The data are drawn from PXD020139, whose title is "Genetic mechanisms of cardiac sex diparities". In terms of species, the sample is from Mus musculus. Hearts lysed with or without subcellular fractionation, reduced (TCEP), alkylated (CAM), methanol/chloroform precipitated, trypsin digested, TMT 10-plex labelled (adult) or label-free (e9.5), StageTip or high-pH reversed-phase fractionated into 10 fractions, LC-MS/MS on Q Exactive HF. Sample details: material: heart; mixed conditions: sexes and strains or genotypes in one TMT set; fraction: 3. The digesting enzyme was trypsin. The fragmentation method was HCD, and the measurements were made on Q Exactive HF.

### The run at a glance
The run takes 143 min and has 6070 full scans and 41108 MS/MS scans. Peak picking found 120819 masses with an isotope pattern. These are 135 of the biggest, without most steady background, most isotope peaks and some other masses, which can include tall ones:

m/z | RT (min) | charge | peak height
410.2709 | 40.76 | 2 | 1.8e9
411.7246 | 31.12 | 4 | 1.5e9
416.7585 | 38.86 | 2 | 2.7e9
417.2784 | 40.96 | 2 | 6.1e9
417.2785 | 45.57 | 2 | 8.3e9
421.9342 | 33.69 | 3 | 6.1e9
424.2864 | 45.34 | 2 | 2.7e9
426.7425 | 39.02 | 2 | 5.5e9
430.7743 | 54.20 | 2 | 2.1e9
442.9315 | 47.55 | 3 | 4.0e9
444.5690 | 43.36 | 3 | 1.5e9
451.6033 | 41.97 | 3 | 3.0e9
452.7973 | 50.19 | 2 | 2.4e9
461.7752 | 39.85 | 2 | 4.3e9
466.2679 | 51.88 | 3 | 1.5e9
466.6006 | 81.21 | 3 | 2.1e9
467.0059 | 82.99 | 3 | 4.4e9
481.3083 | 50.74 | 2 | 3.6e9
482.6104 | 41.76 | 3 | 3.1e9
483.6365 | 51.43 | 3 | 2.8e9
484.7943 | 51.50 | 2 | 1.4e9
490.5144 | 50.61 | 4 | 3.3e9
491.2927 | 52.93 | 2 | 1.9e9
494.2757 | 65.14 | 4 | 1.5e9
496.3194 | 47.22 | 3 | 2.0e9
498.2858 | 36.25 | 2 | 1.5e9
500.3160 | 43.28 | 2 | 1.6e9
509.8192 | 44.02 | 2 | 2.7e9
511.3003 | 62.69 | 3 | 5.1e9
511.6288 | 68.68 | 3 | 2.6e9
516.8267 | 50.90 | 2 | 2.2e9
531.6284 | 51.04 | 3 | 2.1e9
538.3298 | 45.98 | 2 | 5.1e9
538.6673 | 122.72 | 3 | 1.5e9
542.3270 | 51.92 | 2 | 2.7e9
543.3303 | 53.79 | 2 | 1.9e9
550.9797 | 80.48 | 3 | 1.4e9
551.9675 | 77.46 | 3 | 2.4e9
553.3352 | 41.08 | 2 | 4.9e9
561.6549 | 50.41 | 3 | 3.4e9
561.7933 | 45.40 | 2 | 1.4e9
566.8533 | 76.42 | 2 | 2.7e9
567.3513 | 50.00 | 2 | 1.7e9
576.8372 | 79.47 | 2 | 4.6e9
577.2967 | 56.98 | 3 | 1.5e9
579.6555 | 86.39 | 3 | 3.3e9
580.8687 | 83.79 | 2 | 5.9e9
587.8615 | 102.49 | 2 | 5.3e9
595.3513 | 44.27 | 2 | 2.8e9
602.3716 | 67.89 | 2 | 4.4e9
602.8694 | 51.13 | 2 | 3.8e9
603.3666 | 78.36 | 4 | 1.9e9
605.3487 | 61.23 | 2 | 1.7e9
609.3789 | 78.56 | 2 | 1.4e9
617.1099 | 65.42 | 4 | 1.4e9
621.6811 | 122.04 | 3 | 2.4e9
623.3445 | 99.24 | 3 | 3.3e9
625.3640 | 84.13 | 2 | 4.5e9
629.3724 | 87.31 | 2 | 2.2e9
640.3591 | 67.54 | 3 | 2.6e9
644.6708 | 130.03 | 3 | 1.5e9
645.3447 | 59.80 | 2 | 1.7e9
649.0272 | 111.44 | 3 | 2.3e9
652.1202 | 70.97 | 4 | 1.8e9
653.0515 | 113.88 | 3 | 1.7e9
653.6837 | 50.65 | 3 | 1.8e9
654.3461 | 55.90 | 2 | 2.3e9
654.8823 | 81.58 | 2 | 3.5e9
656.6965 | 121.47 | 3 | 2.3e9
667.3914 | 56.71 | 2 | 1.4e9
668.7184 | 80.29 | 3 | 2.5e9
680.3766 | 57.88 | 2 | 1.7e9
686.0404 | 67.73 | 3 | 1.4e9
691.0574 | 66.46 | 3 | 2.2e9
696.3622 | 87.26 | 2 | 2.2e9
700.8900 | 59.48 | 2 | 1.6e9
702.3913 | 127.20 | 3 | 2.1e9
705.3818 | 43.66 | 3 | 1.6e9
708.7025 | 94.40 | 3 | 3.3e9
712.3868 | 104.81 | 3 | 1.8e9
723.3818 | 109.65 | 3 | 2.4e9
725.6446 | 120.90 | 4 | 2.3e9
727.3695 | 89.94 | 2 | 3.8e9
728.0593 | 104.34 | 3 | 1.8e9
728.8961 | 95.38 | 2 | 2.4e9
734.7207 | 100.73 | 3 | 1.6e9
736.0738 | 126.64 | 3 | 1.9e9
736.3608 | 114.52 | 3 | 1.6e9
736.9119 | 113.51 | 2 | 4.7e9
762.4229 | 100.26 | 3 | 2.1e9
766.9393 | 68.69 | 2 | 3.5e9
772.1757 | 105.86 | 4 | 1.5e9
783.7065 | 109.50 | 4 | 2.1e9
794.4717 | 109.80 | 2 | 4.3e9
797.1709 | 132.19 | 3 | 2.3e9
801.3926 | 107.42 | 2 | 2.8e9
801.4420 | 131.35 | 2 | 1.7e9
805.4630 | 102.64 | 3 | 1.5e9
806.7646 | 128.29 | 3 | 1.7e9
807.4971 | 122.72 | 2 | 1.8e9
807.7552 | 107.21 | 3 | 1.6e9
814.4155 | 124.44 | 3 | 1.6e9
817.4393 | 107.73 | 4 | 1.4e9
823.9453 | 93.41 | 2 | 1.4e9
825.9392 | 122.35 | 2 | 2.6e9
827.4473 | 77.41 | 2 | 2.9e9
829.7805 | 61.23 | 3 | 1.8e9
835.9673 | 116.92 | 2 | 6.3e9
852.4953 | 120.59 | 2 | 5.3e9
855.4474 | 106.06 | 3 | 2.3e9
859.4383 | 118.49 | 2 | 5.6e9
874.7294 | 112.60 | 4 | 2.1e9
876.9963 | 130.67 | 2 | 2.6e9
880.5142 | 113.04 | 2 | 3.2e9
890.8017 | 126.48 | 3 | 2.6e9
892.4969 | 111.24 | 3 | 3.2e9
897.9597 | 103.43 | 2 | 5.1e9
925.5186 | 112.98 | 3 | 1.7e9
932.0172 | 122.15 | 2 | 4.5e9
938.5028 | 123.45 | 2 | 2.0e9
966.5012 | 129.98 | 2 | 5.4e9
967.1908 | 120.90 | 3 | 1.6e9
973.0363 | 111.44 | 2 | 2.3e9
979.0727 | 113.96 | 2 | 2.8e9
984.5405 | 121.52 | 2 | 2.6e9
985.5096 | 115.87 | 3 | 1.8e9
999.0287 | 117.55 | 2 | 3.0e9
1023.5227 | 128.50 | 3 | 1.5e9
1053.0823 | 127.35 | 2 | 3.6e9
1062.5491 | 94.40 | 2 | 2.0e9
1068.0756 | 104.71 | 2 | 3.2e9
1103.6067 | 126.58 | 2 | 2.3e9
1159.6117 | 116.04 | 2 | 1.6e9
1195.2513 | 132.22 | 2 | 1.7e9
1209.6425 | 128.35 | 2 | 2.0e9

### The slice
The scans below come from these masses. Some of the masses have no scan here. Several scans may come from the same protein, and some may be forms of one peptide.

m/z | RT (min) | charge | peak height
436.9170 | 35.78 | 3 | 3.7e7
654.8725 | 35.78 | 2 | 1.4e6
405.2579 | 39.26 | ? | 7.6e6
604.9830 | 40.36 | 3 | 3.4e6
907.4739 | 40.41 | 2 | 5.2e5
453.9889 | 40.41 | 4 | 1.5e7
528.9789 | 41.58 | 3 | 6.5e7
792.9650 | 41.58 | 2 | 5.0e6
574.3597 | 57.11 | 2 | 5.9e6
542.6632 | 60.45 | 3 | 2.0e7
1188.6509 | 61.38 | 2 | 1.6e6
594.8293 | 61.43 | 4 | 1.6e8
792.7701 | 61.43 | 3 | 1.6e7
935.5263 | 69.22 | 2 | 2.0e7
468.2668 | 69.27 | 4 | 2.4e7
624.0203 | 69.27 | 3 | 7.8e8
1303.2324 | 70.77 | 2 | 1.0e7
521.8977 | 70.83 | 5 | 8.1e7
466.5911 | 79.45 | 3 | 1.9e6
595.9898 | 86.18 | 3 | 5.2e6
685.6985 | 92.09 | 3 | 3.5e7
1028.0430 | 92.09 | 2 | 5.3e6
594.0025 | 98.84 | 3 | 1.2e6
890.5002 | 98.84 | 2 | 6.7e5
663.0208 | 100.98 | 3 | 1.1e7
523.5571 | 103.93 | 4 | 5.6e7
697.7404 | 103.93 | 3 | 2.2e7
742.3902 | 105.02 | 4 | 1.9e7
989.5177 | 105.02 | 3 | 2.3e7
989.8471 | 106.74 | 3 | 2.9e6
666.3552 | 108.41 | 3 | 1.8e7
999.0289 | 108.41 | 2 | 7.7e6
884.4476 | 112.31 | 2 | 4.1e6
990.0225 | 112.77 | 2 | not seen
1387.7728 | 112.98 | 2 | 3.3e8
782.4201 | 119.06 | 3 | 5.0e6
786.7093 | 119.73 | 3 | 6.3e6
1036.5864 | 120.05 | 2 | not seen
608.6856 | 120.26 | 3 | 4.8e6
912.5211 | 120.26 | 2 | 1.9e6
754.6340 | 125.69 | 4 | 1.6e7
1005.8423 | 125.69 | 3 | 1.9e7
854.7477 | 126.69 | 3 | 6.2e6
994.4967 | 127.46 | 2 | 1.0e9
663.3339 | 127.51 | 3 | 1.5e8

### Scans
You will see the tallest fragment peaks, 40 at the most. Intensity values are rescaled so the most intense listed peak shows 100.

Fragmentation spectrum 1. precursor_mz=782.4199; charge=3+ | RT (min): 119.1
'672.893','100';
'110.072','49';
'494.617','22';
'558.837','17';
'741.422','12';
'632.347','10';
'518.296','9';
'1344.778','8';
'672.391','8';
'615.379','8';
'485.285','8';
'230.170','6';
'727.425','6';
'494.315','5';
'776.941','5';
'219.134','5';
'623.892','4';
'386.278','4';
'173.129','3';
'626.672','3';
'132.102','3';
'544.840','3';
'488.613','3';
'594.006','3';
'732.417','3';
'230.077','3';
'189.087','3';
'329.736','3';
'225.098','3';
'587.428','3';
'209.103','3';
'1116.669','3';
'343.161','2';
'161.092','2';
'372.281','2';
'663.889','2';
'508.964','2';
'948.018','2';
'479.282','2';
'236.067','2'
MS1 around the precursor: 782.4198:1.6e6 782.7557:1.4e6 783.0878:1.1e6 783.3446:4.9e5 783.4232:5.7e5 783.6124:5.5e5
Labelled peaks: y1 at 132.102, y2 at 219.134, b1 at 587.428, b2^2 at 329.736, b3^2 at 386.278, b5^2 at 494.315, b6 at 1116.669, b6^2 at 558.837, b7^2 at 615.379, b8 at 1344.778, b8^2 at 672.893, b9^2 at 741.422, b10^2 at 776.941, b13^2 at 948.018, b8-H2O^2 at 663.889, b9-H2O^2 at 732.417, TS-CO internal at 161.092, TS internal at 189.087, HA internal at 209.103, ND internal at 230.077, LND internal at 343.161, Imm-H at 110.072, cleaved tag at 230.170
Candidates, best first:
  (+229.16)-K(+229.16)AISEELDHALNDMTSI - 0.99
From: Tropomyosin alpha-1 chain (Tpm1, P58771)

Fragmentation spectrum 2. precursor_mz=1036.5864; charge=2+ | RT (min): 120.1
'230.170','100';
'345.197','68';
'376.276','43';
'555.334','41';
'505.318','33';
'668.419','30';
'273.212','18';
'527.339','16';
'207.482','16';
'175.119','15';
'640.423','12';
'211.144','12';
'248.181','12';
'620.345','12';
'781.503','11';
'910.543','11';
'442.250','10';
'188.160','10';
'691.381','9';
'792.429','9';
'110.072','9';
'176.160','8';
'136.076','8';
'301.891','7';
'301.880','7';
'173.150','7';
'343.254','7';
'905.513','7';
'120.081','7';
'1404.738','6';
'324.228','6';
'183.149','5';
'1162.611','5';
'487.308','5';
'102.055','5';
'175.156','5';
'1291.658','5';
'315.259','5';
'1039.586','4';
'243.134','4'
Labelled peaks: y1 at 376.276, y2 at 505.318, y3 at 620.345, y4 at 691.381, y5 at 792.429, y6 at 905.513, y8 at 1162.611, y9 at 1291.658, y10 at 1404.738, b1 at 345.197, b2 at 442.250, b3 at 555.334, b4 at 668.419, b5 at 781.503, b6 at 910.543, b7 at 1039.586, y2-H2O at 487.308, a3 at 527.339, a4 at 640.423, PL-CO internal at 183.149, PL internal at 211.144, LE internal at 243.134, PLI internal at 324.228, Imm-E at 102.055, cleaved tag at 230.170
Candidates, best first:
  (+229.16)-DPLILEEQLTADEK(+229.16) - 0.99
From: Glutaryl-CoA dehydrogenase, mitochondrial (Gcdh, Q60759)

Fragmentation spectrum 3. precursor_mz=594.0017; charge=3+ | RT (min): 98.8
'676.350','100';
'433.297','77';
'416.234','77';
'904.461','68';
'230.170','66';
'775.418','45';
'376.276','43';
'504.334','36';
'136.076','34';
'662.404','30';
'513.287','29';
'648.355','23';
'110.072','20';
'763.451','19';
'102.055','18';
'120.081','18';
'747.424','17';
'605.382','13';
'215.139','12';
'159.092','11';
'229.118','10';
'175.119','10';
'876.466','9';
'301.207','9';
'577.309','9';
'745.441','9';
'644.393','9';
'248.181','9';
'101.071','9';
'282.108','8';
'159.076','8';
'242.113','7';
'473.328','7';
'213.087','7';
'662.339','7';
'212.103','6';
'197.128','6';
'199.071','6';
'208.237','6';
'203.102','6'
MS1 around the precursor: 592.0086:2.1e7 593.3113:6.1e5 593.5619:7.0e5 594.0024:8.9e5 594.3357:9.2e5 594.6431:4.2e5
Labelled peaks: y1 at 376.276, y2 at 433.297, y3 at 504.334, y4 at 605.382, y5 at 662.404, y6 at 763.451, b1 at 301.207, b2 at 416.234, b3 at 513.287, b4 at 676.350, b5 at 775.418, b6 at 904.461, y5-H2O at 644.393, y6-H2O at 745.441, a4 at 648.355, a5 at 747.424, a6 at 876.466, TG internal at 159.076, IT-H2O internal at 197.128, DP internal at 213.087, IT internal at 215.139, VE internal at 229.118, Imm-E at 102.055, Imm-Y at 136.076, cleaved tag at 230.170
Candidates, best first:
  (+229.16)-ADPYVEITGTAGK(+229.16) - 0.99
From: Deoxynucleoside triphosphate triphosphohydrolase SAMHD1 (Samhd1, Q60710)

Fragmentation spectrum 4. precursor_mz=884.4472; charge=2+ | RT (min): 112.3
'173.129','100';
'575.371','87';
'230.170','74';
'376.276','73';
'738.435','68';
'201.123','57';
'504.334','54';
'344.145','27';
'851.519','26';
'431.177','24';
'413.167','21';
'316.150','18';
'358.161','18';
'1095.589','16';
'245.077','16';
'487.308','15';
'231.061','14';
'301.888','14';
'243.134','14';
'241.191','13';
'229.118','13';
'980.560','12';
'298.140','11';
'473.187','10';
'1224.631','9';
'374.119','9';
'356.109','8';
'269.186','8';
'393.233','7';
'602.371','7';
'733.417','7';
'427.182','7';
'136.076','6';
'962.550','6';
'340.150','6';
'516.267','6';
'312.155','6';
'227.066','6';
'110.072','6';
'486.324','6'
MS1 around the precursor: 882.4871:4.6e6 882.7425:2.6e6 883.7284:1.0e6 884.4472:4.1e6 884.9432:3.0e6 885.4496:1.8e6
Labelled peaks: y1 at 376.276, y2 at 504.334, y3 at 575.371, y4 at 738.435, y5 at 851.519, y6 at 980.560, y7 at 1095.589, y8 at 1224.631, b2 at 201.123, b3 at 316.150, b4 at 431.177, y2-H2O at 486.324, y2-NH3 at 487.308, y6-H2O at 962.550, b3-H2O at 298.140, b4-H2O at 413.167, a2 at 173.129, ED-H2O internal at 227.066, ID internal at 229.118, DD internal at 231.061, LE internal at 243.134, ED internal at 245.077, DLE-H2O internal at 340.150, IDD internal at 344.145, EDE-H2O internal at 356.109, DLE internal at 358.161, EDE internal at 374.119, DDLE internal at 473.187, Imm-Y at 136.076, cleaved tag at 230.170
Candidates, best first:
  SIDDLEDELYAQK(+229.16) - 0.99
From: Tropomyosin alpha-1 chain (Tpm1, P58771)

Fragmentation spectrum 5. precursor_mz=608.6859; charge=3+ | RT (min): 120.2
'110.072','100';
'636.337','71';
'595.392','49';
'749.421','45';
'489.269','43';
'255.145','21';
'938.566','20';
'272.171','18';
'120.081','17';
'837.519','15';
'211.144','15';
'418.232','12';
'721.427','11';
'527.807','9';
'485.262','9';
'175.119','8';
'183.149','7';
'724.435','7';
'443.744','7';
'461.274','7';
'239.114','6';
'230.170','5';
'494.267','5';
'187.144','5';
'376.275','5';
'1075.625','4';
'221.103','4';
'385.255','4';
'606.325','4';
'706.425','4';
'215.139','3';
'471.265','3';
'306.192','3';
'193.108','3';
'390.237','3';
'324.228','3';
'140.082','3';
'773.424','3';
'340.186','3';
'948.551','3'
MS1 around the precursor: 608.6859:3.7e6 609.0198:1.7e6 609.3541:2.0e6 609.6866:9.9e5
Labelled peaks: y1 at 175.119, y2 at 272.171, y3 at 385.255, y5 at 595.392, y6 at 724.435, y7 at 837.519, y8 at 938.566, y9 at 1075.625, b2 at 418.232, b3 at 489.269, b4 at 636.337, b5 at 749.421, b6^2 at 443.744, b7^2 at 494.267, y2-NH3 at 255.145, y6-H2O at 706.425, b7-H2O^2 at 485.262, b9-H2O^2 at 606.325, a2 at 390.237, a3 at 461.274, a5 at 721.427, PL-CO internal at 183.149, TL-CO internal at 187.144, PL internal at 211.144, TL internal at 215.139, HT-H2O internal at 221.103, HT internal at 239.114, PLI internal at 324.228, LEP internal at 340.186, Imm-H at 110.072, Imm-F at 120.081, cleaved tag at 230.170
Candidates, best first:
  (+229.16)-GMAFLHTLEPLIPR - 0.99
From: Scaffold protein ILK (Ilk, O55222)

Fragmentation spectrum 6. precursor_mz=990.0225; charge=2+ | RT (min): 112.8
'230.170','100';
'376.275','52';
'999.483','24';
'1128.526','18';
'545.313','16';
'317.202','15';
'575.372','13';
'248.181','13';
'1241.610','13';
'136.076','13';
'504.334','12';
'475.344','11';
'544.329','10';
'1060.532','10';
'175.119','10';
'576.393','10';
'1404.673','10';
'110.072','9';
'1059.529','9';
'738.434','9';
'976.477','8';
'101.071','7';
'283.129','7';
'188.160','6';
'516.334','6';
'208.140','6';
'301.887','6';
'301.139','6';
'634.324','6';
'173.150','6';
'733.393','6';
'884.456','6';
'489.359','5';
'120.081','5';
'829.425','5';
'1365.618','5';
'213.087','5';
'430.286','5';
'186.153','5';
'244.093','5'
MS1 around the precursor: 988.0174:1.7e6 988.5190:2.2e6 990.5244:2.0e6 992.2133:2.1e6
Compared with scan 4, the neutral mass is about 211.15 Da heavier. Recurring here: scan 4's y1, y2, y3 and y4.
Labelled peaks: y1 at 376.275, y2 at 504.334, y3 at 575.372, y4 at 738.434, b1 at 317.202, b2 at 430.286, b3 at 545.313, b6 at 884.456, b7 at 999.483, b8 at 1128.526, b9 at 1241.610, b10 at 1404.673, Imm-Q at 101.071, Imm-Y at 136.076, cleaved tag at 230.170
Candidates, best first:
  (+229.16)-SIDD(-18.01)LEDELYAQK(+229.16) - 0.75
  (+229.16)-SIDDLE(-18.01)DELYAQK(+229.16) - 0.10
  (+229.16)-SIDDLED(-18.01)ELYAQK(+229.16) - 0.05
The peaks do not settle the modification site.
From: Tropomyosin alpha-1 chain (Tpm1, P58771)

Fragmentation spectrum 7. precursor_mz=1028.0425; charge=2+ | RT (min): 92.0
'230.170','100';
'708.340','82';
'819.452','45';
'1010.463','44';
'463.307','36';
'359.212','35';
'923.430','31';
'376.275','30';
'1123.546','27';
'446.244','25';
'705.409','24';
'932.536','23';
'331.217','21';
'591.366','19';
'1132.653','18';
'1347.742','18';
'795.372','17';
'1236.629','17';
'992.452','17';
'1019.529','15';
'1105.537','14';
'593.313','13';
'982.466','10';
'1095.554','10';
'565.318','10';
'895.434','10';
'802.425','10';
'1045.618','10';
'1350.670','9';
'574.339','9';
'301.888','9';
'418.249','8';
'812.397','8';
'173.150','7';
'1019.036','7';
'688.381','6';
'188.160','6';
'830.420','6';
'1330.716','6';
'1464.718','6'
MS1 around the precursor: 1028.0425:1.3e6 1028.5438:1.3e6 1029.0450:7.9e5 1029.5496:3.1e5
Labelled peaks: y1 at 376.275, y2 at 463.307, y3 at 591.366, y4 at 705.409, y5 at 819.452, y6 at 932.536, y7 at 1045.618, y8 at 1132.653, y10 at 1347.742, b1 at 359.212, b2 at 446.244, b3 at 593.313, b4 at 708.340, b5 at 795.372, b6 at 923.430, b7 at 1010.463, b8 at 1123.546, b9 at 1236.629, b10 at 1350.670, b11 at 1464.718, y3-NH3 at 574.339, y4-NH3 at 688.381, y5-NH3 at 802.425, y10-NH3 at 1330.716, b7-H2O at 992.452, b8-H2O at 1105.537, a1 at 331.217, a2 at 418.249, a3 at 565.318, a6 at 895.434, a7 at 982.466, a8 at 1095.554, precursor-H2O^2 at 1019.036, precursor-NH3^2 at 1019.529, cleaved tag at 230.170
Candidates, best first:
  (+229.16)-ESFDSQSLINNQSK(+229.16) - 0.99
From: Sorbin and SH3 domain containing 2 (Sorbs2, D3Z0N2)

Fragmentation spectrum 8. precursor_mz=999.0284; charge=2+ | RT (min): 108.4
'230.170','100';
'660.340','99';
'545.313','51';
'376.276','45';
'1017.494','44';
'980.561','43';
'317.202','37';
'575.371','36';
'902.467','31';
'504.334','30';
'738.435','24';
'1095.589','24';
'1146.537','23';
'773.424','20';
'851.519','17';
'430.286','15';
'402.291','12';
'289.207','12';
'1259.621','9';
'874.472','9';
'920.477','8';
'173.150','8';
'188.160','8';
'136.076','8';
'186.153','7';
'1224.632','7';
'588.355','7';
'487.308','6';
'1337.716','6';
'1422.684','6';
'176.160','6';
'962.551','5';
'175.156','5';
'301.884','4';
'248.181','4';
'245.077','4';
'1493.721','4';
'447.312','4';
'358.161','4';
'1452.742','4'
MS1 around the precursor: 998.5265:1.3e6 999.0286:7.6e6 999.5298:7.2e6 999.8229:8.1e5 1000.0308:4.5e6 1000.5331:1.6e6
Against scan 4, this peptide measures about 229.16 Da heavier. Recurring here: that scan's y1, y2, y3, y4, y5, y6, y7 and y8. Shifted by that mass: that scan's b2 to 430.286, b3 to 545.313, b4 to 660.340.
Labelled peaks: y1 at 376.276, y2 at 504.334, y3 at 575.371, y4 at 738.435, y5 at 851.519, y6 at 980.561, y7 at 1095.589, y8 at 1224.632, y9 at 1337.716, y10 at 1452.742, b1 at 317.202, b2 at 430.286, b3 at 545.313, b4 at 660.340, b5 at 773.424, b6 at 902.467, b7 at 1017.494, b8 at 1146.537, b9 at 1259.621, b10 at 1422.684, b11 at 1493.721, y2-NH3 at 487.308, y6-H2O at 962.551, a1 at 289.207, a2 at 402.291, a6 at 874.472, ED internal at 245.077, DLE internal at 358.161, Imm-Y at 136.076, cleaved tag at 230.170
Candidates, best first:
  (+229.16)-SIDDLEDELYAQK(+229.16) - 0.99
From: Tropomyosin alpha-1 chain (Tpm1, P58771)

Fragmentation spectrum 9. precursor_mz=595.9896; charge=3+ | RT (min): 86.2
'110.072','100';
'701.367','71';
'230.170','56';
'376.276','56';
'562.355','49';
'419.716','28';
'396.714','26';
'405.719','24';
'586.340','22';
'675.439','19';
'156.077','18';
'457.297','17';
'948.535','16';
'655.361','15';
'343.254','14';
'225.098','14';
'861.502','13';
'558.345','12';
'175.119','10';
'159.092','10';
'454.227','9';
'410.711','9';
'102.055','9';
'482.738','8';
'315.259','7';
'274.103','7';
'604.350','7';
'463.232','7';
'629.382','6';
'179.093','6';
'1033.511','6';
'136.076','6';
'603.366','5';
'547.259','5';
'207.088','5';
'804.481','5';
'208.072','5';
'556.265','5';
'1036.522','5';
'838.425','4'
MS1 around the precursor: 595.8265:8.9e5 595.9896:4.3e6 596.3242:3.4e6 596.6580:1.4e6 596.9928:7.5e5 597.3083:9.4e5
Labelled peaks: y1 at 376.276, y2 at 562.355, y3 at 675.439, y4 at 804.481, y5 at 861.502, y6 at 948.535, b1 at 343.254, b2 at 457.297, b3 at 586.340, b4 at 701.367, b5 at 838.425, b5^2 at 419.716, b6^2 at 463.232, b8^2 at 556.265, b5-H2O^2 at 410.711, b6-H2O^2 at 454.227, b7-H2O^2 at 482.738, b8-H2O^2 at 547.259, a1 at 315.259, a3 at 558.345, HS-H2O internal at 207.088, HS internal at 225.098, SGE internal at 274.103, Imm-E at 102.055, Imm-H at 110.072, Imm-W at 159.092, cleaved tag at 230.170
Candidates, best first:
  (+229.16)-LNEN(+0.98)HSGELWK(+229.16) - 0.99
From: Scaffold protein ILK (Ilk, O55222)

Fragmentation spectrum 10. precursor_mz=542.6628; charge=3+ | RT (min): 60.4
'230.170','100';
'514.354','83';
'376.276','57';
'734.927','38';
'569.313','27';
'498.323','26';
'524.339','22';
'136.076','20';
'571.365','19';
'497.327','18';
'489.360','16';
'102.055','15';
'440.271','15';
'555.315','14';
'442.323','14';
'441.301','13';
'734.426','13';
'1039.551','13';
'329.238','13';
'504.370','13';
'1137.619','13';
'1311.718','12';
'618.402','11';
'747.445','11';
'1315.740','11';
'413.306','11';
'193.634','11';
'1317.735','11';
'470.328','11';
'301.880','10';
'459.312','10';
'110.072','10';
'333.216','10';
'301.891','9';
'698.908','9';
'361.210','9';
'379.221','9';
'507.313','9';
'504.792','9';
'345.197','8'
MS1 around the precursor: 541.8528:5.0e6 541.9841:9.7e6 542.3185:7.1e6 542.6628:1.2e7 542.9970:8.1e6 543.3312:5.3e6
Labelled peaks: y1 at 376.276, y2 at 489.360, y3 at 618.402, y4 at 747.445, y6 at 1039.551, b3^2 at 440.271, b4^2 at 504.792, b5 at 1137.619, b5^2 at 569.313, Imm-E at 102.055, Imm-Y at 136.076, cleaved tag at 230.170
Candidates, best first:
  (+229.16)-K(+229.16)YEEEIK(+229.16) - 0.99
From: Tropomyosin alpha-1 chain (Tpm1, P58771) (or a close relative)

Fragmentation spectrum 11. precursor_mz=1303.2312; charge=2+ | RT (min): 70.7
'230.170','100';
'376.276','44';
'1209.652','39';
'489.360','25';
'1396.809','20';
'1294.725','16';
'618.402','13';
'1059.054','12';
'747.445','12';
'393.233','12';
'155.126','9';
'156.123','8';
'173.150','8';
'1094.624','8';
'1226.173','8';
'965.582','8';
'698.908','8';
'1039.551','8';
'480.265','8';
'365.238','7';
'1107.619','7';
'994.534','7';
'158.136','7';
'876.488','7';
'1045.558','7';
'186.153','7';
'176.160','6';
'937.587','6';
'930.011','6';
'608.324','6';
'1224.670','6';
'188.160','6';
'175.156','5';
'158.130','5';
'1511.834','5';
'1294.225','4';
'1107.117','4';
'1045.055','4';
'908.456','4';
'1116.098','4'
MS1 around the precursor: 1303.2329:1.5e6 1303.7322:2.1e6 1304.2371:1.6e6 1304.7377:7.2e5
Relative to scan 10, the neutral mass is about 979.48 Da heavier. Shared peaks include that scan's y1, y2, y3, y4 and y6. Moved by the same mass, divided by the ion's charge: that scan's b3^2 to 930.011 (b9^2 here), b4^2 to 994.534 (b10^2 here), b5^2 to 1059.054 (b11^2 here).
Labelled peaks: y1 at 376.276, y2 at 489.360, y3 at 618.402, y4 at 747.445, y5 at 876.488, y6 at 1039.551, y7 at 1396.809, y7^2 at 698.908, y8 at 1511.834, y12^2 at 1107.117, b1 at 393.233, b2 at 480.265, b3 at 608.324, b4 at 965.582, b5 at 1094.624, b6 at 1209.652, b9^2 at 930.011, b10^2 at 994.534, b11^2 at 1059.054, a1 at 365.238, a4 at 937.587, precursor-H2O^2 at 1294.225, precursor-NH3^2 at 1294.725, cleaved tag at 230.170, y12^2 isotope at 1107.619
Candidates, best first:
  (+229.16)-YSQK(+229.16)EDK(+229.16)YEEEIK(+229.16) - 0.99
From: Tropomyosin alpha-1 chain (Tpm1, P58771) (or a close relative)

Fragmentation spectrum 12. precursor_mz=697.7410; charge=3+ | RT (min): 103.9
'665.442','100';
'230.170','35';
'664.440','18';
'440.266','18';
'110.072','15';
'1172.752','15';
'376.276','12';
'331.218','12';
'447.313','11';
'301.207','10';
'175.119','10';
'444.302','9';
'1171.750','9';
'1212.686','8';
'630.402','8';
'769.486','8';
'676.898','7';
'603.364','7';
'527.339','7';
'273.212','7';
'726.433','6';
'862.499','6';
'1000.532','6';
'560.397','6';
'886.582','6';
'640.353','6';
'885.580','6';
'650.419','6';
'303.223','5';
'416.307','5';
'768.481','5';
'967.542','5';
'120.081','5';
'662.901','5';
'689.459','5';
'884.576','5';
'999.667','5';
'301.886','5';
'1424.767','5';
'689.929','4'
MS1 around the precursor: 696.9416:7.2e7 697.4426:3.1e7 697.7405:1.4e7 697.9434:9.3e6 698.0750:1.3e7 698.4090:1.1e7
Labelled peaks: y1 at 175.119, y5 at 640.353, y8 at 1000.532, y10 at 1212.686, y12 at 1424.767, b1 at 301.207, b6^2 at 440.266, b9^2 at 603.364, b10^2 at 676.898, b11^2 at 726.433, b4-NH3 at 650.419, b6-NH3 at 862.499, a1 at 273.212, Imm-H at 110.072, Imm-F at 120.081, cleaved tag at 230.170
Candidates, best first:
  (+229.16)-APIRPDIVNFVHTNLR - 0.99
From: Large ribosomal subunit protein uL4 (Rpl4, Q9D8E6)

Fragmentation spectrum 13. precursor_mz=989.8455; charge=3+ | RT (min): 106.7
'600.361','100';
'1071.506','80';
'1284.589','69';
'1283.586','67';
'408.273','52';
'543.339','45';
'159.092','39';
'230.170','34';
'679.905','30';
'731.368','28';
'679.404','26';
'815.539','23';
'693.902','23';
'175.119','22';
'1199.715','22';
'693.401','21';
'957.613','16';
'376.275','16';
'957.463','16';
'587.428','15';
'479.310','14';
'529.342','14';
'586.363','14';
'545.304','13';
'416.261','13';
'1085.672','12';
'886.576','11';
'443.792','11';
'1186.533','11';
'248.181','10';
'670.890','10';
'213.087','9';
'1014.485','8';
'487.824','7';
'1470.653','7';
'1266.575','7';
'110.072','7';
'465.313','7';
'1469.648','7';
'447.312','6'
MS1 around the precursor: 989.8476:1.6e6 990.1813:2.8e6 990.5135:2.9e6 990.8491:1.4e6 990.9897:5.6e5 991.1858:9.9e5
Labelled peaks: y1 at 175.119, y3 at 416.261, y4 at 545.304, y6 at 731.368, y8 at 957.463, y9 at 1014.485, y10 at 1071.506, y11 at 1186.533, y12 at 1283.586, y14 at 1469.648, b1 at 587.428, b3 at 815.539, b3^2 at 408.273, b4 at 886.576, b4^2 at 443.792, b5 at 957.613, b5^2 at 479.310, b6 at 1085.672, b6^2 at 543.339, b7 at 1199.715, b7^2 at 600.361, b8^2 at 693.401, DP internal at 213.087, Imm-W at 159.092, cleaved tag at 230.170, b8^2 isotope at 693.902, y12 isotope at 1284.589, y14 isotope at 1470.653
Candidates, best first:
  (+229.16)-K(+229.16)IDAAQNWLADPN(+0.98)GGPEGEEQIR - 0.99
From: Vinculin (Vcl, Q64727)

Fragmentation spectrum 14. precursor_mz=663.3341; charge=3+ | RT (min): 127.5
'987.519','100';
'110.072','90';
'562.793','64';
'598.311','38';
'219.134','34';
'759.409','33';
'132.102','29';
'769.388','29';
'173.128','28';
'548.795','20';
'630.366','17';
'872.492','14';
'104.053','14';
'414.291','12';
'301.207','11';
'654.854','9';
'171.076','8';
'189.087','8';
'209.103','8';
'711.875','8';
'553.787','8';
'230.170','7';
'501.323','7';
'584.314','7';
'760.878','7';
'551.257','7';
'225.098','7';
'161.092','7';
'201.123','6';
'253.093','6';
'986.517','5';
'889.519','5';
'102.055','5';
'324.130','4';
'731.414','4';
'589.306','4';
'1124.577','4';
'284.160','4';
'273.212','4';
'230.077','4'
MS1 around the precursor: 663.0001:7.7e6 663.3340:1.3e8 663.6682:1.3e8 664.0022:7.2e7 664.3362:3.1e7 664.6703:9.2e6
Against scan 1, this peptide measures about 357.26 Da lighter. The peaks in common include that scan's y1 and y2. Moved by the same mass, divided by the ion's charge: scan 1's b6 to 759.409 (b5 here), b8 to 987.519 (b7 here), b9^2 to 562.793 (b8^2 here), b10^2 to 598.311 (b9^2 here), b13^2 to 769.388 (b12^2 here).
Labelled peaks: y1 at 132.102, y2 at 219.134, b1 at 301.207, b2 at 414.291, b3 at 501.323, b4 at 630.366, b5 at 759.409, b6 at 872.492, b7 at 987.519, b8 at 1124.577, b8^2 at 562.793, b9^2 at 598.311, b10^2 at 654.854, b11^2 at 711.875, b12^2 at 769.388, y2-H2O at 201.123, b8-H2O^2 at 553.787, b9-H2O^2 at 589.306, b12-NH3^2 at 760.878, a1 at 273.212, a5 at 731.414, TS-CO internal at 161.092, TS-H2O internal at 171.076, TS internal at 189.087, HA internal at 209.103, DH-CO internal at 225.098, ND internal at 230.077, DH internal at 253.093, DHA internal at 324.130, Imm-E at 102.055, Imm-M at 104.053, Imm-H at 110.072, cleaved tag at 230.170
Candidates, best first:
  (+229.16)-AISEELDHALNDMTSI - 0.99
From: Tropomyosin alpha-1 chain (Tpm1, P58771)

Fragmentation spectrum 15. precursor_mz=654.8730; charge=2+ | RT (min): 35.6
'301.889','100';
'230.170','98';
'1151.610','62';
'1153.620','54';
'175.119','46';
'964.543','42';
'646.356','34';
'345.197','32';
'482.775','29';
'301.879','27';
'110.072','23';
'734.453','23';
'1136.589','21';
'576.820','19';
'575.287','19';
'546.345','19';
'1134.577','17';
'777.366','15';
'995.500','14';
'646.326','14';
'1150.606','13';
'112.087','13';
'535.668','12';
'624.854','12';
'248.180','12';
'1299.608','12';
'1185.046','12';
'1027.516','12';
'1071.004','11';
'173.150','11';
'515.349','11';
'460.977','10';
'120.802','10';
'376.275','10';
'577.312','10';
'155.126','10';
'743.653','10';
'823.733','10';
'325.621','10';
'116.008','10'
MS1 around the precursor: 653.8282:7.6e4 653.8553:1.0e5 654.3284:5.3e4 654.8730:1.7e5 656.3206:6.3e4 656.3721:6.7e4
Labelled peaks: y1 at 175.119, y4 at 734.453, y6 at 964.543, y6^2 at 482.775, b1 at 345.197, b3 at 575.287, b4 at 646.326, b5 at 777.366, y2-NH3 at 515.349, precursor-NH3^2 at 646.356, Imm-R-NH3 at 112.087, cleaved tag at 230.170
Candidates, best first:
  (+229.16)-DTEAMK(+229.16)R - 0.95
From: Vinculin (Vcl, Q64727)

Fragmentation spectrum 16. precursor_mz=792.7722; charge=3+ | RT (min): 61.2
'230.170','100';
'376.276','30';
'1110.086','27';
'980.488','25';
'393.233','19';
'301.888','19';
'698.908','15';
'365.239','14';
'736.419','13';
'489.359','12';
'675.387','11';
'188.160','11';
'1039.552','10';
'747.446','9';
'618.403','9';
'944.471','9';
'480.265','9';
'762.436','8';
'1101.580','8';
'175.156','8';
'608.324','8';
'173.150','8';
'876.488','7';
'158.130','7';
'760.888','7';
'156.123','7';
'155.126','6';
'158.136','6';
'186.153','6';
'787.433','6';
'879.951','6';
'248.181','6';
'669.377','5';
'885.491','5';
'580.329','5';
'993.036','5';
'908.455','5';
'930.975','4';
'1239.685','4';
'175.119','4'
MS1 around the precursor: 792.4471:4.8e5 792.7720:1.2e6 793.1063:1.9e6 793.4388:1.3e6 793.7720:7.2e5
Against scan 11, the neutral mass is about 229.15 Da lighter. Recurring here: that scan's y1, y2, y3, y4, y5, y6 and y7^2. Shifted by that mass, divided by the ion's charge: scan 11's b4 to 736.419, b6 to 980.488, b10^2 to 879.951, b11^2 to 944.471.
Labelled peaks: y1 at 376.276, y2 at 489.359, y3 at 618.403, y4 at 747.446, y5 at 876.488, y6 at 1039.552, y7^2 at 698.908, b4 at 736.419, b6 at 980.488, b7^2 at 669.377, b10^2 at 879.951, b11^2 at 944.471, cleaved tag at 230.170
Candidates, best first:
  YSQK(+229.16)EDK(+229.16)YEEEIK(+229.16) - 0.99
From: Tropomyosin alpha-1 chain (Tpm1, P58771) (or a close relative)

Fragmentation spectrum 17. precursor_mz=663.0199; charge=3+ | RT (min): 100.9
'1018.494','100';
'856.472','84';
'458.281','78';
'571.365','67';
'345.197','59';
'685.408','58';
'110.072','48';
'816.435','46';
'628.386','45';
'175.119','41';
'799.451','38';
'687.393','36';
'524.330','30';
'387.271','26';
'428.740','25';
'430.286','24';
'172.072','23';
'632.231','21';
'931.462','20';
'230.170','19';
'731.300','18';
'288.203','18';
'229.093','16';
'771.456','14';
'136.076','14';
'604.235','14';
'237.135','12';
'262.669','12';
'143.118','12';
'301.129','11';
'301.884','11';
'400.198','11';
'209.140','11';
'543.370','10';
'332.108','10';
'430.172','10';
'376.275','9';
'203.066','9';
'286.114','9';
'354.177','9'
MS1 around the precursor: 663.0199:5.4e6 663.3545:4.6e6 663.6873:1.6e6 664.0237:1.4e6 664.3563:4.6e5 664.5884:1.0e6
Labelled peaks: y1 at 175.119, y2 at 288.203, y3 at 387.271, y4 at 524.330, y4^2 at 262.669, y5 at 687.393, y6 at 816.435, y7 at 931.462, y8 at 1018.494, b1 at 345.197, b2 at 458.281, b3 at 571.365, b4 at 628.386, b5 at 685.408, b6 at 799.451, b7 at 856.472, a2 at 430.286, a3 at 543.370, a6 at 771.456, GN internal at 172.072, SD internal at 203.066, HV-CO internal at 209.140, GGN internal at 229.093, HV internal at 237.135, GGNG internal at 286.114, YH internal at 301.129, SDE internal at 332.108, YHV internal at 400.198, EYH internal at 430.172, Imm-H at 110.072, Imm-Y at 136.076, cleaved tag at 230.170
Candidates, best first:
  (+229.16)-DILGGNGISDEYHVIR - 0.99
From: Glutaryl-CoA dehydrogenase, mitochondrial (Gcdh, Q60759)

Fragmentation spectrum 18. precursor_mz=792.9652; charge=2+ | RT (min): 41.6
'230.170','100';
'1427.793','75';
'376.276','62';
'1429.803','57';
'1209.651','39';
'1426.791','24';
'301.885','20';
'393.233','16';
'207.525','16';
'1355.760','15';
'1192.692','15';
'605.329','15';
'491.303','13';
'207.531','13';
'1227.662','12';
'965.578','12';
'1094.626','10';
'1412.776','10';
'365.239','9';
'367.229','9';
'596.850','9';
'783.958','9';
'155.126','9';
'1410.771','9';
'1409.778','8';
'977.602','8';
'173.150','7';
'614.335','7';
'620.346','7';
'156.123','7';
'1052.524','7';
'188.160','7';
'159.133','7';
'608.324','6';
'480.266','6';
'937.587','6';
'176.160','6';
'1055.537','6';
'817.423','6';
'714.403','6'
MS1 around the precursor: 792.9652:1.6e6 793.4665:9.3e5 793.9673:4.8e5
Against scan 11, the neutral mass is about 1020.53 Da lighter. The peaks in common include scan 11's b1, b2, b3, b4, b5, b6 and y1. Moved by the same mass, divided by the ion's charge: scan 11's y8 to 491.303 (y2 here), y12^2 to 596.850 (y6^2 here).
Labelled peaks: y1 at 376.276, y2 at 491.303, y3 at 620.346, y4 at 977.602, y6 at 1192.692, y6^2 at 596.850, b1 at 393.233, b2 at 480.266, b3 at 608.324, b4 at 965.578, b5 at 1094.626, b6 at 1209.651, b6^2 at 605.329, a1 at 365.239, a4 at 937.587, precursor-H2O^2 at 783.958, cleaved tag at 230.170
Candidates, best first:
  (+229.16)-YSQK(+229.16)EDK(+229.16) - 0.99
From: Tropomyosin alpha-1 chain (Tpm1, P58771) (or a close relative)

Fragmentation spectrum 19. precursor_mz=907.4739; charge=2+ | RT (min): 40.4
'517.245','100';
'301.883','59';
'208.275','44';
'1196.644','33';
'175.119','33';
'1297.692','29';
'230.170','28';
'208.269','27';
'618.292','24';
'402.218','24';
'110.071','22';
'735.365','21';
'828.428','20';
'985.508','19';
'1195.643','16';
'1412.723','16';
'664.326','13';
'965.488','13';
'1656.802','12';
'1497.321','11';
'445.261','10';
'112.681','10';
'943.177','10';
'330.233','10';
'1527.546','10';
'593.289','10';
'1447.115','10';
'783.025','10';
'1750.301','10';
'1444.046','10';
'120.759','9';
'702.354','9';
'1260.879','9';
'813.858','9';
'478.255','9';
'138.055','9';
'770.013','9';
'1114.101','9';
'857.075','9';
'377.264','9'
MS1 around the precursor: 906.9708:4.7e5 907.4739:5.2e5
Labelled peaks: y1 at 175.119, y5 at 593.289, y6 at 664.326, y7 at 735.365, y9 at 985.508, y11 at 1195.643, b2 at 402.218, b3 at 517.245, b4 at 618.292, b6 at 828.428, b7 at 965.488, Imm-H at 110.071, cleaved tag at 230.170, y11 isotope at 1196.644
Candidates, best first:
  (+229.16)-GDDTPLHLAASHGHR via the M+1 peak - 0.99
From: Scaffold protein ILK (Ilk, O55222)

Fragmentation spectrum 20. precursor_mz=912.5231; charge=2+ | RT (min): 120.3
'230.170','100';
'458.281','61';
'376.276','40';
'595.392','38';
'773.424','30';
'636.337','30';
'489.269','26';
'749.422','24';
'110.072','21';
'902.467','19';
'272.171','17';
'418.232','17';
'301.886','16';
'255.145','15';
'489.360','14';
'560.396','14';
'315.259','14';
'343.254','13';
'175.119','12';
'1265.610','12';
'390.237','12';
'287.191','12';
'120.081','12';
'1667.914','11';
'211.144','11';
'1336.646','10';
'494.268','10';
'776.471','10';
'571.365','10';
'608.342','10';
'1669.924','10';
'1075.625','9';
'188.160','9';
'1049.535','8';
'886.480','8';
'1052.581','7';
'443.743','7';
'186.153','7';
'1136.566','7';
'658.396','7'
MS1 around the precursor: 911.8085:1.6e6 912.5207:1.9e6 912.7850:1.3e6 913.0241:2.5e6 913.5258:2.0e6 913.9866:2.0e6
The same neutral mass as scan 5, in a different charge state and at about the same time. Shared peaks include scan 5's b3, b4, b5, b7^2, y1, y2, y5 and y9.
Labelled peaks: y1 at 175.119, y2 at 272.171, y5 at 595.392, y9 at 1075.625, b1 at 287.191, b2 at 418.232, b3 at 489.269, b4 at 636.337, b5 at 749.422, b6 at 886.480, b7^2 at 494.268, y2-NH3 at 255.145, a2 at 390.237, a4 at 608.342, Imm-H at 110.072, Imm-F at 120.081, cleaved tag at 230.170
Candidates, best first:
  (+229.16)-GMAFLHTLEPLIPR - 0.99
From: Scaffold protein ILK (Ilk, O55222)

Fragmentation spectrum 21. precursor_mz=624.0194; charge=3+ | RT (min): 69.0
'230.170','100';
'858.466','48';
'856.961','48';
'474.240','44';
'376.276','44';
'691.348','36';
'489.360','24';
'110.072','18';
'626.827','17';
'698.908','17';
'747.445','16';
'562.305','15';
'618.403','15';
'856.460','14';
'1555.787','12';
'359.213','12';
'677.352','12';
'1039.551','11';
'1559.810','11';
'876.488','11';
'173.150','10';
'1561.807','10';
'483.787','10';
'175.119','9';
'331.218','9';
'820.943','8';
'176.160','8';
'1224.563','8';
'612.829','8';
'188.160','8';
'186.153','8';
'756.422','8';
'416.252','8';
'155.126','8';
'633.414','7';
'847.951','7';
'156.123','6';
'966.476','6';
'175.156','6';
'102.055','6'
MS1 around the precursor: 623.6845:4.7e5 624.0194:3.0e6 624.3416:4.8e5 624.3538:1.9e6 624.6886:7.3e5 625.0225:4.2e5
Compared with scan 10, this peptide measures about 244.07 Da heavier. The peaks in common include that scan's y1, y2, y3, y4 and y6. Shifted by that mass, divided by the ion's charge: that scan's b3^2 to 562.305 (b5^2 here), b4^2 to 626.827 (b6^2 here), b5^2 to 691.348 (b7^2 here).
Labelled peaks: y1 at 376.276, y2 at 489.360, y3 at 618.403, y4 at 747.445, y5 at 876.488, y6 at 1039.551, y7^2 at 698.908, y8^2 at 756.422, b1 at 359.213, b2 at 474.240, b3^2 at 416.252, b5^2 at 562.305, b6^2 at 626.827, b7^2 at 691.348, a1 at 331.218, Imm-E at 102.055, cleaved tag at 230.170
Candidates, best first:
  (+229.16)-EDK(+229.16)YEEEIK(+229.16) - 0.99
From: Tropomyosin alpha-1 chain (Tpm1, P58771) (or a close relative)

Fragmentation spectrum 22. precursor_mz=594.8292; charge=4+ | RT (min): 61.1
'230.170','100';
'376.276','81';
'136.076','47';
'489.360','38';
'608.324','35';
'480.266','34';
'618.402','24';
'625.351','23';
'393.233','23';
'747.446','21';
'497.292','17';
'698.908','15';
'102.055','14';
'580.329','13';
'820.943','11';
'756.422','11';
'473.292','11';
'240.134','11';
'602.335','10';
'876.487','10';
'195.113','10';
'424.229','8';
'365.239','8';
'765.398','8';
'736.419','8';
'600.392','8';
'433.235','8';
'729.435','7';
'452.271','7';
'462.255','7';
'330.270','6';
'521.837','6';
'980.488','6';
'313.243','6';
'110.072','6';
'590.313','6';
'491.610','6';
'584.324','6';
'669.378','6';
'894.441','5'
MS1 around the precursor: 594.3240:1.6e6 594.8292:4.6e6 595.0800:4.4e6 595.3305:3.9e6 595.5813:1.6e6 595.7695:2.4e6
Same neutral mass as scan 16, in a different charge state and at about the same time. Recurring here: that scan's b6, b7^2, y1, y2, y3, y4, y5 and y7^2.
Labelled peaks: y1 at 376.276, y2 at 489.360, y3 at 618.402, y4 at 747.446, y5 at 876.487, y7^2 at 698.908, y8^2 at 756.422, y9^2 at 820.943, b4 at 736.419, b5^2 at 433.235, b6 at 980.488, b7^2 at 669.378, y3-H2O at 600.392, y4-H2O at 729.435, b5-H2O^2 at 424.229, DK(+229.16) internal at 473.292, K(+229.16)ED-H2O internal at 584.324, K(+229.16)ED internal at 602.335, EDK(+229.16)Y internal at 765.398, Imm-E at 102.055, Imm-Y at 136.076, cleaved tag at 230.170
Candidates, best first:
  YSQK(+229.16)EDK(+229.16)YEEEIK(+229.16) - 0.99
From: Tropomyosin alpha-1 chain (Tpm1, P58771) (or a close relative)

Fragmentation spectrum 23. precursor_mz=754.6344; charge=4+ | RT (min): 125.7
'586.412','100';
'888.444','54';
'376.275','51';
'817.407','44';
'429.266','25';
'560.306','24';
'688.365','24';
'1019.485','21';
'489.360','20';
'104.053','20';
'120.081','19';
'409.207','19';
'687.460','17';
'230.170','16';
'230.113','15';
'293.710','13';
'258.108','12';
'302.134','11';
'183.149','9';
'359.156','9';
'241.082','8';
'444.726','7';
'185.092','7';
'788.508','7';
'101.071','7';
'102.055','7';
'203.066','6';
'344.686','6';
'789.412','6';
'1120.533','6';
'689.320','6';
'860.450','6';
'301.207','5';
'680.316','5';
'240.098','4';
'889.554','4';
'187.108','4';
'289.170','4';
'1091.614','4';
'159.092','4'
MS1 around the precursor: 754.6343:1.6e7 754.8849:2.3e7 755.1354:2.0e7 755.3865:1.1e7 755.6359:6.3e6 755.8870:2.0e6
Labelled peaks: y1 at 376.275, y2 at 489.360, y3 at 586.412, y3^2 at 293.710, y4 at 687.460, y5 at 788.508, y6 at 889.554, y8 at 1091.614, b1 at 301.207, b2 at 429.266, b3 at 560.306, b4 at 688.365, b5 at 817.407, b6 at 888.444, b7 at 1019.485, b8 at 1120.533, a5 at 789.412, a6 at 860.450, VS internal at 187.108, SD internal at 203.066, TQ internal at 230.113, QE-H2O internal at 240.098, QE internal at 258.108, VSD internal at 302.134, TQE internal at 359.156, Imm-Q at 101.071, Imm-E at 102.055, Imm-M at 104.053, Imm-F at 120.081, cleaved tag at 230.170
Candidates, best first:
  (+229.16)-AQMQEAMTQEVSDVFSDTTTPIK(+229.16) - 0.99
From: Vinculin (Vcl, Q64727)

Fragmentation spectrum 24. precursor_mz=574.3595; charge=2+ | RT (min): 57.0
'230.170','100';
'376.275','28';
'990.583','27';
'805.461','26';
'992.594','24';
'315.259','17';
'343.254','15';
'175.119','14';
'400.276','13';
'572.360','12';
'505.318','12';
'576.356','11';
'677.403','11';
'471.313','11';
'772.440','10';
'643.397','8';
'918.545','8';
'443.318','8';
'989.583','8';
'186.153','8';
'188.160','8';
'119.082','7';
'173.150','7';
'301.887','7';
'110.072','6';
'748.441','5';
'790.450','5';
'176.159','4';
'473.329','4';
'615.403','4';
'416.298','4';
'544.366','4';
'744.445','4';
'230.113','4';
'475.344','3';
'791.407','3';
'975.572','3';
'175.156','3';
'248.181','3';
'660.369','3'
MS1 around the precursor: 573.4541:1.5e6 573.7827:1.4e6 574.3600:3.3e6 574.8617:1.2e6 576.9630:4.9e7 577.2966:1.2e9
Labelled peaks: y1 at 376.275, y2 at 505.318, y3 at 576.356, y4 at 677.403, y5 at 748.441, y6 at 805.461, b1 at 343.254, b2 at 400.276, b3 at 471.313, b4 at 572.360, b5 at 643.397, b6 at 772.440, a1 at 315.259, a3 at 443.318, a4 at 544.366, a5 at 615.403, a6 at 744.445, GAT internal at 230.113, cleaved tag at 230.170
Candidates, best first:
  (+229.16)-LGATAEK(+229.16) - 0.99
From: Vinculin (Vcl, Q64727)

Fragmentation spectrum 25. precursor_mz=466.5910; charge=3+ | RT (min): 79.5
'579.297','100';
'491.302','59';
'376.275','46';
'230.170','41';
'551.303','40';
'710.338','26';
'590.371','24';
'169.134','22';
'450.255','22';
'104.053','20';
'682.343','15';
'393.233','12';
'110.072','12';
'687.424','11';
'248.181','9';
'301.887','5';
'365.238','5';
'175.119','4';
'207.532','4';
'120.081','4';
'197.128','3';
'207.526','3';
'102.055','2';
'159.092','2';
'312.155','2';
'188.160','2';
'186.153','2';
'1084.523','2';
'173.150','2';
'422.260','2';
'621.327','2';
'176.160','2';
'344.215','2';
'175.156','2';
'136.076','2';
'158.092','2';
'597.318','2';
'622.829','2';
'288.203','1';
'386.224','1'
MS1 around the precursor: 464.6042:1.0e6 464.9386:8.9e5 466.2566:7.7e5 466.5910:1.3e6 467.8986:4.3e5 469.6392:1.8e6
Labelled peaks: y1 at 376.275, y2 at 491.302, y3 at 590.371, y4 at 687.424, y4^2 at 344.215, b1 at 393.233, b2 at 450.255, b3 at 579.297, b4 at 710.338, a1 at 365.238, a2 at 422.260, a3 at 551.303, a4 at 682.343, PV-CO internal at 169.134, PV internal at 197.128, PVD internal at 312.155, Imm-E at 102.055, Imm-M at 104.053, Imm-Y at 136.076, cleaved tag at 230.170
Candidates, best first:
  (+229.16)-YGEMPVDK(+229.16) via the M+1 peak - 0.99
From: Scaffold protein ILK (Ilk, O55222)

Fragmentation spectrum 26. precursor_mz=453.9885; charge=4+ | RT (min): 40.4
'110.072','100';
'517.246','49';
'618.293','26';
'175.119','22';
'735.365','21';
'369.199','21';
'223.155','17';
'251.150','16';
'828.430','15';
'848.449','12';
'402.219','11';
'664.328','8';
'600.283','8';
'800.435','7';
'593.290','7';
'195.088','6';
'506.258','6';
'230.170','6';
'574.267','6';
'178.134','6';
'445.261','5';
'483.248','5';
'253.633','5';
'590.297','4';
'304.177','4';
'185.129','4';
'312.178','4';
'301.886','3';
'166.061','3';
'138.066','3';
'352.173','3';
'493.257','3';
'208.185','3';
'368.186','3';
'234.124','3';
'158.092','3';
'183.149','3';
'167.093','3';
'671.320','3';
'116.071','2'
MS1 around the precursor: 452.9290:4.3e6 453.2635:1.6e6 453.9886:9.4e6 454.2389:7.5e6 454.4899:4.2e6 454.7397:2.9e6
Labelled peaks: y1 at 175.119, y2 at 312.178, y3 at 369.199, y4 at 506.258, y4^2 at 253.633, y5 at 593.290, y6 at 664.328, y7 at 735.365, y7^2 at 368.186, y8 at 848.449, y9^2 at 493.257, b2 at 402.219, b3 at 517.246, b4 at 618.293, b6 at 828.430, b7^2 at 483.248, y1-NH3 at 158.092, y3-NH3 at 352.173, b4-H2O at 600.283, a4 at 590.297, a6 at 800.435, HG-CO internal at 167.093, LA internal at 185.129, HG internal at 195.088, LH-CO internal at 223.155, LH internal at 251.150, Imm-H at 110.072, cleaved tag at 230.170
Candidates, best first:
  (+229.16)-GDDTPLHLAASHGHR - 0.99
From: Scaffold protein ILK (Ilk, O55222)

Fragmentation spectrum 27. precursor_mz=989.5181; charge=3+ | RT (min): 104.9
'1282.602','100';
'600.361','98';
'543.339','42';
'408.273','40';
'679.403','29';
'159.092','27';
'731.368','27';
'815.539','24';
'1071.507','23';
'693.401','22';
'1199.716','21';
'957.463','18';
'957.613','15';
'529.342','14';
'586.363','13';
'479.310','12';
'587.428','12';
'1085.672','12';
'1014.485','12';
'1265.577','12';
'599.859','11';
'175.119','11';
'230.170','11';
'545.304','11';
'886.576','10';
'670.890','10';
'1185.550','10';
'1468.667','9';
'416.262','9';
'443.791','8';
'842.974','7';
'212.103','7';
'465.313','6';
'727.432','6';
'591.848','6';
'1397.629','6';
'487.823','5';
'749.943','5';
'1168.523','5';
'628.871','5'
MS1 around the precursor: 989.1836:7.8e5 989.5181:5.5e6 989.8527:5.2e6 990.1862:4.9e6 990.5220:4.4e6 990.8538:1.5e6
Compared with scan 13, this peptide measures about 0.98 Da lighter. The peaks in common include scan 13's b8^2, y1, y3, y4, y6, y8, y9 and y10. Moved by the same mass: that scan's y11 to 1185.550, y12 to 1282.602, y14 to 1468.667.
Labelled peaks: y1 at 175.119, y3 at 416.262, y4 at 545.304, y6 at 731.368, y8 at 957.463, y9 at 1014.485, y10 at 1071.507, y11 at 1185.550, y12 at 1282.602, y13 at 1397.629, y14 at 1468.667, b1 at 587.428, b3 at 815.539, b3^2 at 408.273, b4 at 886.576, b4^2 at 443.791, b5 at 957.613, b5^2 at 479.310, b6 at 1085.672, b6^2 at 543.339, b7 at 1199.716, b7^2 at 600.361, b8^2 at 693.401, b9^2 at 749.943, b11^2 at 842.974, y11-NH3 at 1168.523, y12-NH3 at 1265.577, b7-NH3^2 at 591.848, PN internal at 212.103, Imm-W at 159.092, cleaved tag at 230.170
Candidates, best first:
  (+229.16)-K(+229.16)IDAAQNWLADPNGGPEGEEQIR - 0.99
From: Vinculin (Vcl, Q64727)

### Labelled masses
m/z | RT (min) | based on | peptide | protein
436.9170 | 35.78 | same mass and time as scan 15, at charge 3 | (+229.16)-DTEAMK(+229.16)R | Vcl
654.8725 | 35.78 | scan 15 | (+229.16)-DTEAMK(+229.16)R | Vcl
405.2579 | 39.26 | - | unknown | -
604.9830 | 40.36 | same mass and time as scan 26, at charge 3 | (+229.16)-GDDTPLHLAASHGHR | Ilk
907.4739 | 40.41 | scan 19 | (+229.16)-GDDTPLHLAASHGHR via the M+1 peak | Ilk
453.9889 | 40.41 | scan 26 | (+229.16)-GDDTPLHLAASHGHR | Ilk
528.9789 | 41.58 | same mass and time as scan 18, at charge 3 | (+229.16)-YSQK(+229.16)EDK(+229.16) | Tpm1 (or a close relative)
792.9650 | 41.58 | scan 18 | (+229.16)-YSQK(+229.16)EDK(+229.16) | Tpm1 (or a close relative)
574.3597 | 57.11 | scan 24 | (+229.16)-LGATAEK(+229.16) | Vcl
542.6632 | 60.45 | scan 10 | (+229.16)-K(+229.16)YEEEIK(+229.16) | Tpm1 (or a close relative)
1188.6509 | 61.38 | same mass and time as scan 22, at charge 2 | YSQK(+229.16)EDK(+229.16)YEEEIK(+229.16) | Tpm1 (or a close relative)
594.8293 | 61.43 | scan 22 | YSQK(+229.16)EDK(+229.16)YEEEIK(+229.16) | Tpm1 (or a close relative)
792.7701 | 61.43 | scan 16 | YSQK(+229.16)EDK(+229.16)YEEEIK(+229.16) | Tpm1 (or a close relative)
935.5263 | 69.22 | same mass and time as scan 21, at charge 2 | (+229.16)-EDK(+229.16)YEEEIK(+229.16) | Tpm1 (or a close relative)
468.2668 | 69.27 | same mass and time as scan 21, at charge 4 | (+229.16)-EDK(+229.16)YEEEIK(+229.16) | Tpm1 (or a close relative)
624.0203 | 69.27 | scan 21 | (+229.16)-EDK(+229.16)YEEEIK(+229.16) | Tpm1 (or a close relative)
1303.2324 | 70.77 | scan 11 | (+229.16)-YSQK(+229.16)EDK(+229.16)YEEEIK(+229.16) | Tpm1 (or a close relative)
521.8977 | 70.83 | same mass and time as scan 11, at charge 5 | (+229.16)-YSQK(+229.16)EDK(+229.16)YEEEIK(+229.16) | Tpm1 (or a close relative)
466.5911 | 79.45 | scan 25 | (+229.16)-YGEMPVDK(+229.16) via the M+1 peak | Ilk
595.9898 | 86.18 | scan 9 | (+229.16)-LNEN(+0.98)HSGELWK(+229.16) | Ilk
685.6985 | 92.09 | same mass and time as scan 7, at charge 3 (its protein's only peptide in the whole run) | (+229.16)-ESFDSQSLINNQSK(+229.16) | Sorbs2 (rests on one peptide)
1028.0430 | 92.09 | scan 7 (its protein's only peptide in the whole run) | (+229.16)-ESFDSQSLINNQSK(+229.16) | Sorbs2 (rests on one peptide)
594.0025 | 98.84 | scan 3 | (+229.16)-ADPYVEITGTAGK(+229.16) | Samhd1
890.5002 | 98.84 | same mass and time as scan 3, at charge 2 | (+229.16)-ADPYVEITGTAGK(+229.16) | Samhd1
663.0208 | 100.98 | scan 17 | (+229.16)-DILGGNGISDEYHVIR | Gcdh
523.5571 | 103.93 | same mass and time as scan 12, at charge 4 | (+229.16)-APIRPDIVNFVHTNLR | Rpl4
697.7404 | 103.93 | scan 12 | (+229.16)-APIRPDIVNFVHTNLR | Rpl4
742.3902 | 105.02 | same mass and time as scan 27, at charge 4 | (+229.16)-K(+229.16)IDAAQNWLADPNGGPEGEEQIR | Vcl
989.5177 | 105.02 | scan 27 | (+229.16)-K(+229.16)IDAAQNWLADPNGGPEGEEQIR | Vcl
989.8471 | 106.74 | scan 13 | (+229.16)-K(+229.16)IDAAQNWLADPN(+0.98)GGPEGEEQIR | Vcl
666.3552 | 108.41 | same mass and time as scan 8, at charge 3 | (+229.16)-SIDDLEDELYAQK(+229.16) | Tpm1
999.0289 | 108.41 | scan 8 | (+229.16)-SIDDLEDELYAQK(+229.16) | Tpm1
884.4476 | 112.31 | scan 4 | SIDDLEDELYAQK(+229.16) | Tpm1
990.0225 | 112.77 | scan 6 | (+229.16)-SIDD(-18.01)LEDELYAQK(+229.16) (site uncertain) | Tpm1
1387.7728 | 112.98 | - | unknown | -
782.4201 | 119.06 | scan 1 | (+229.16)-K(+229.16)AISEELDHALNDMTSI | Tpm1
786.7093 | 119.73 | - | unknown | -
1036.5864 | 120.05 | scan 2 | (+229.16)-DPLILEEQLTADEK(+229.16) | Gcdh
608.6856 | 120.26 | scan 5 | (+229.16)-GMAFLHTLEPLIPR | Ilk
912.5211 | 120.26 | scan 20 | (+229.16)-GMAFLHTLEPLIPR | Ilk
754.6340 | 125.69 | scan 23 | (+229.16)-AQMQEAMTQEVSDVFSDTTTPIK(+229.16) | Vcl
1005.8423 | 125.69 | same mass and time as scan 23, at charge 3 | (+229.16)-AQMQEAMTQEVSDVFSDTTTPIK(+229.16) | Vcl
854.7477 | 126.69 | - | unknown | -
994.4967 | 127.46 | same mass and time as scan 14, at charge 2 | (+229.16)-AISEELDHALNDMTSI | Tpm1
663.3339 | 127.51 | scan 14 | (+229.16)-AISEELDHALNDMTSI | Tpm1

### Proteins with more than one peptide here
- Scans 1, 4, 6, 8, 10, 11, 14, 16, 18, 21 and 22: 7 peptides of Tropomyosin alpha-1 chain (Tpm1, P58771). These scans cover residues 214-226, 252-264 and 268-284 of its 284 residues. 4 of the peptides could also come from a close relative.
- Scans 2 and 17: 2 peptides of Glutaryl-CoA dehydrogenase, mitochondrial (Gcdh, Q60759). These scans cover residues 52-65 and 387-402 of its 438 residues.
- Scans 5, 9, 19, 20, 25 and 26: 4 peptides of Scaffold protein ILK (Ilk, O55222). These scans cover residues 66-80, 132-139, 199-209 and 304-317 of its 452 residues.
- Scans 13, 15, 23, 24 and 27: 4 peptides of Vinculin (Vcl, Q64727). These scans cover residues 262-268, 387-409, 585-607 and 640-646 of its 1066 residues.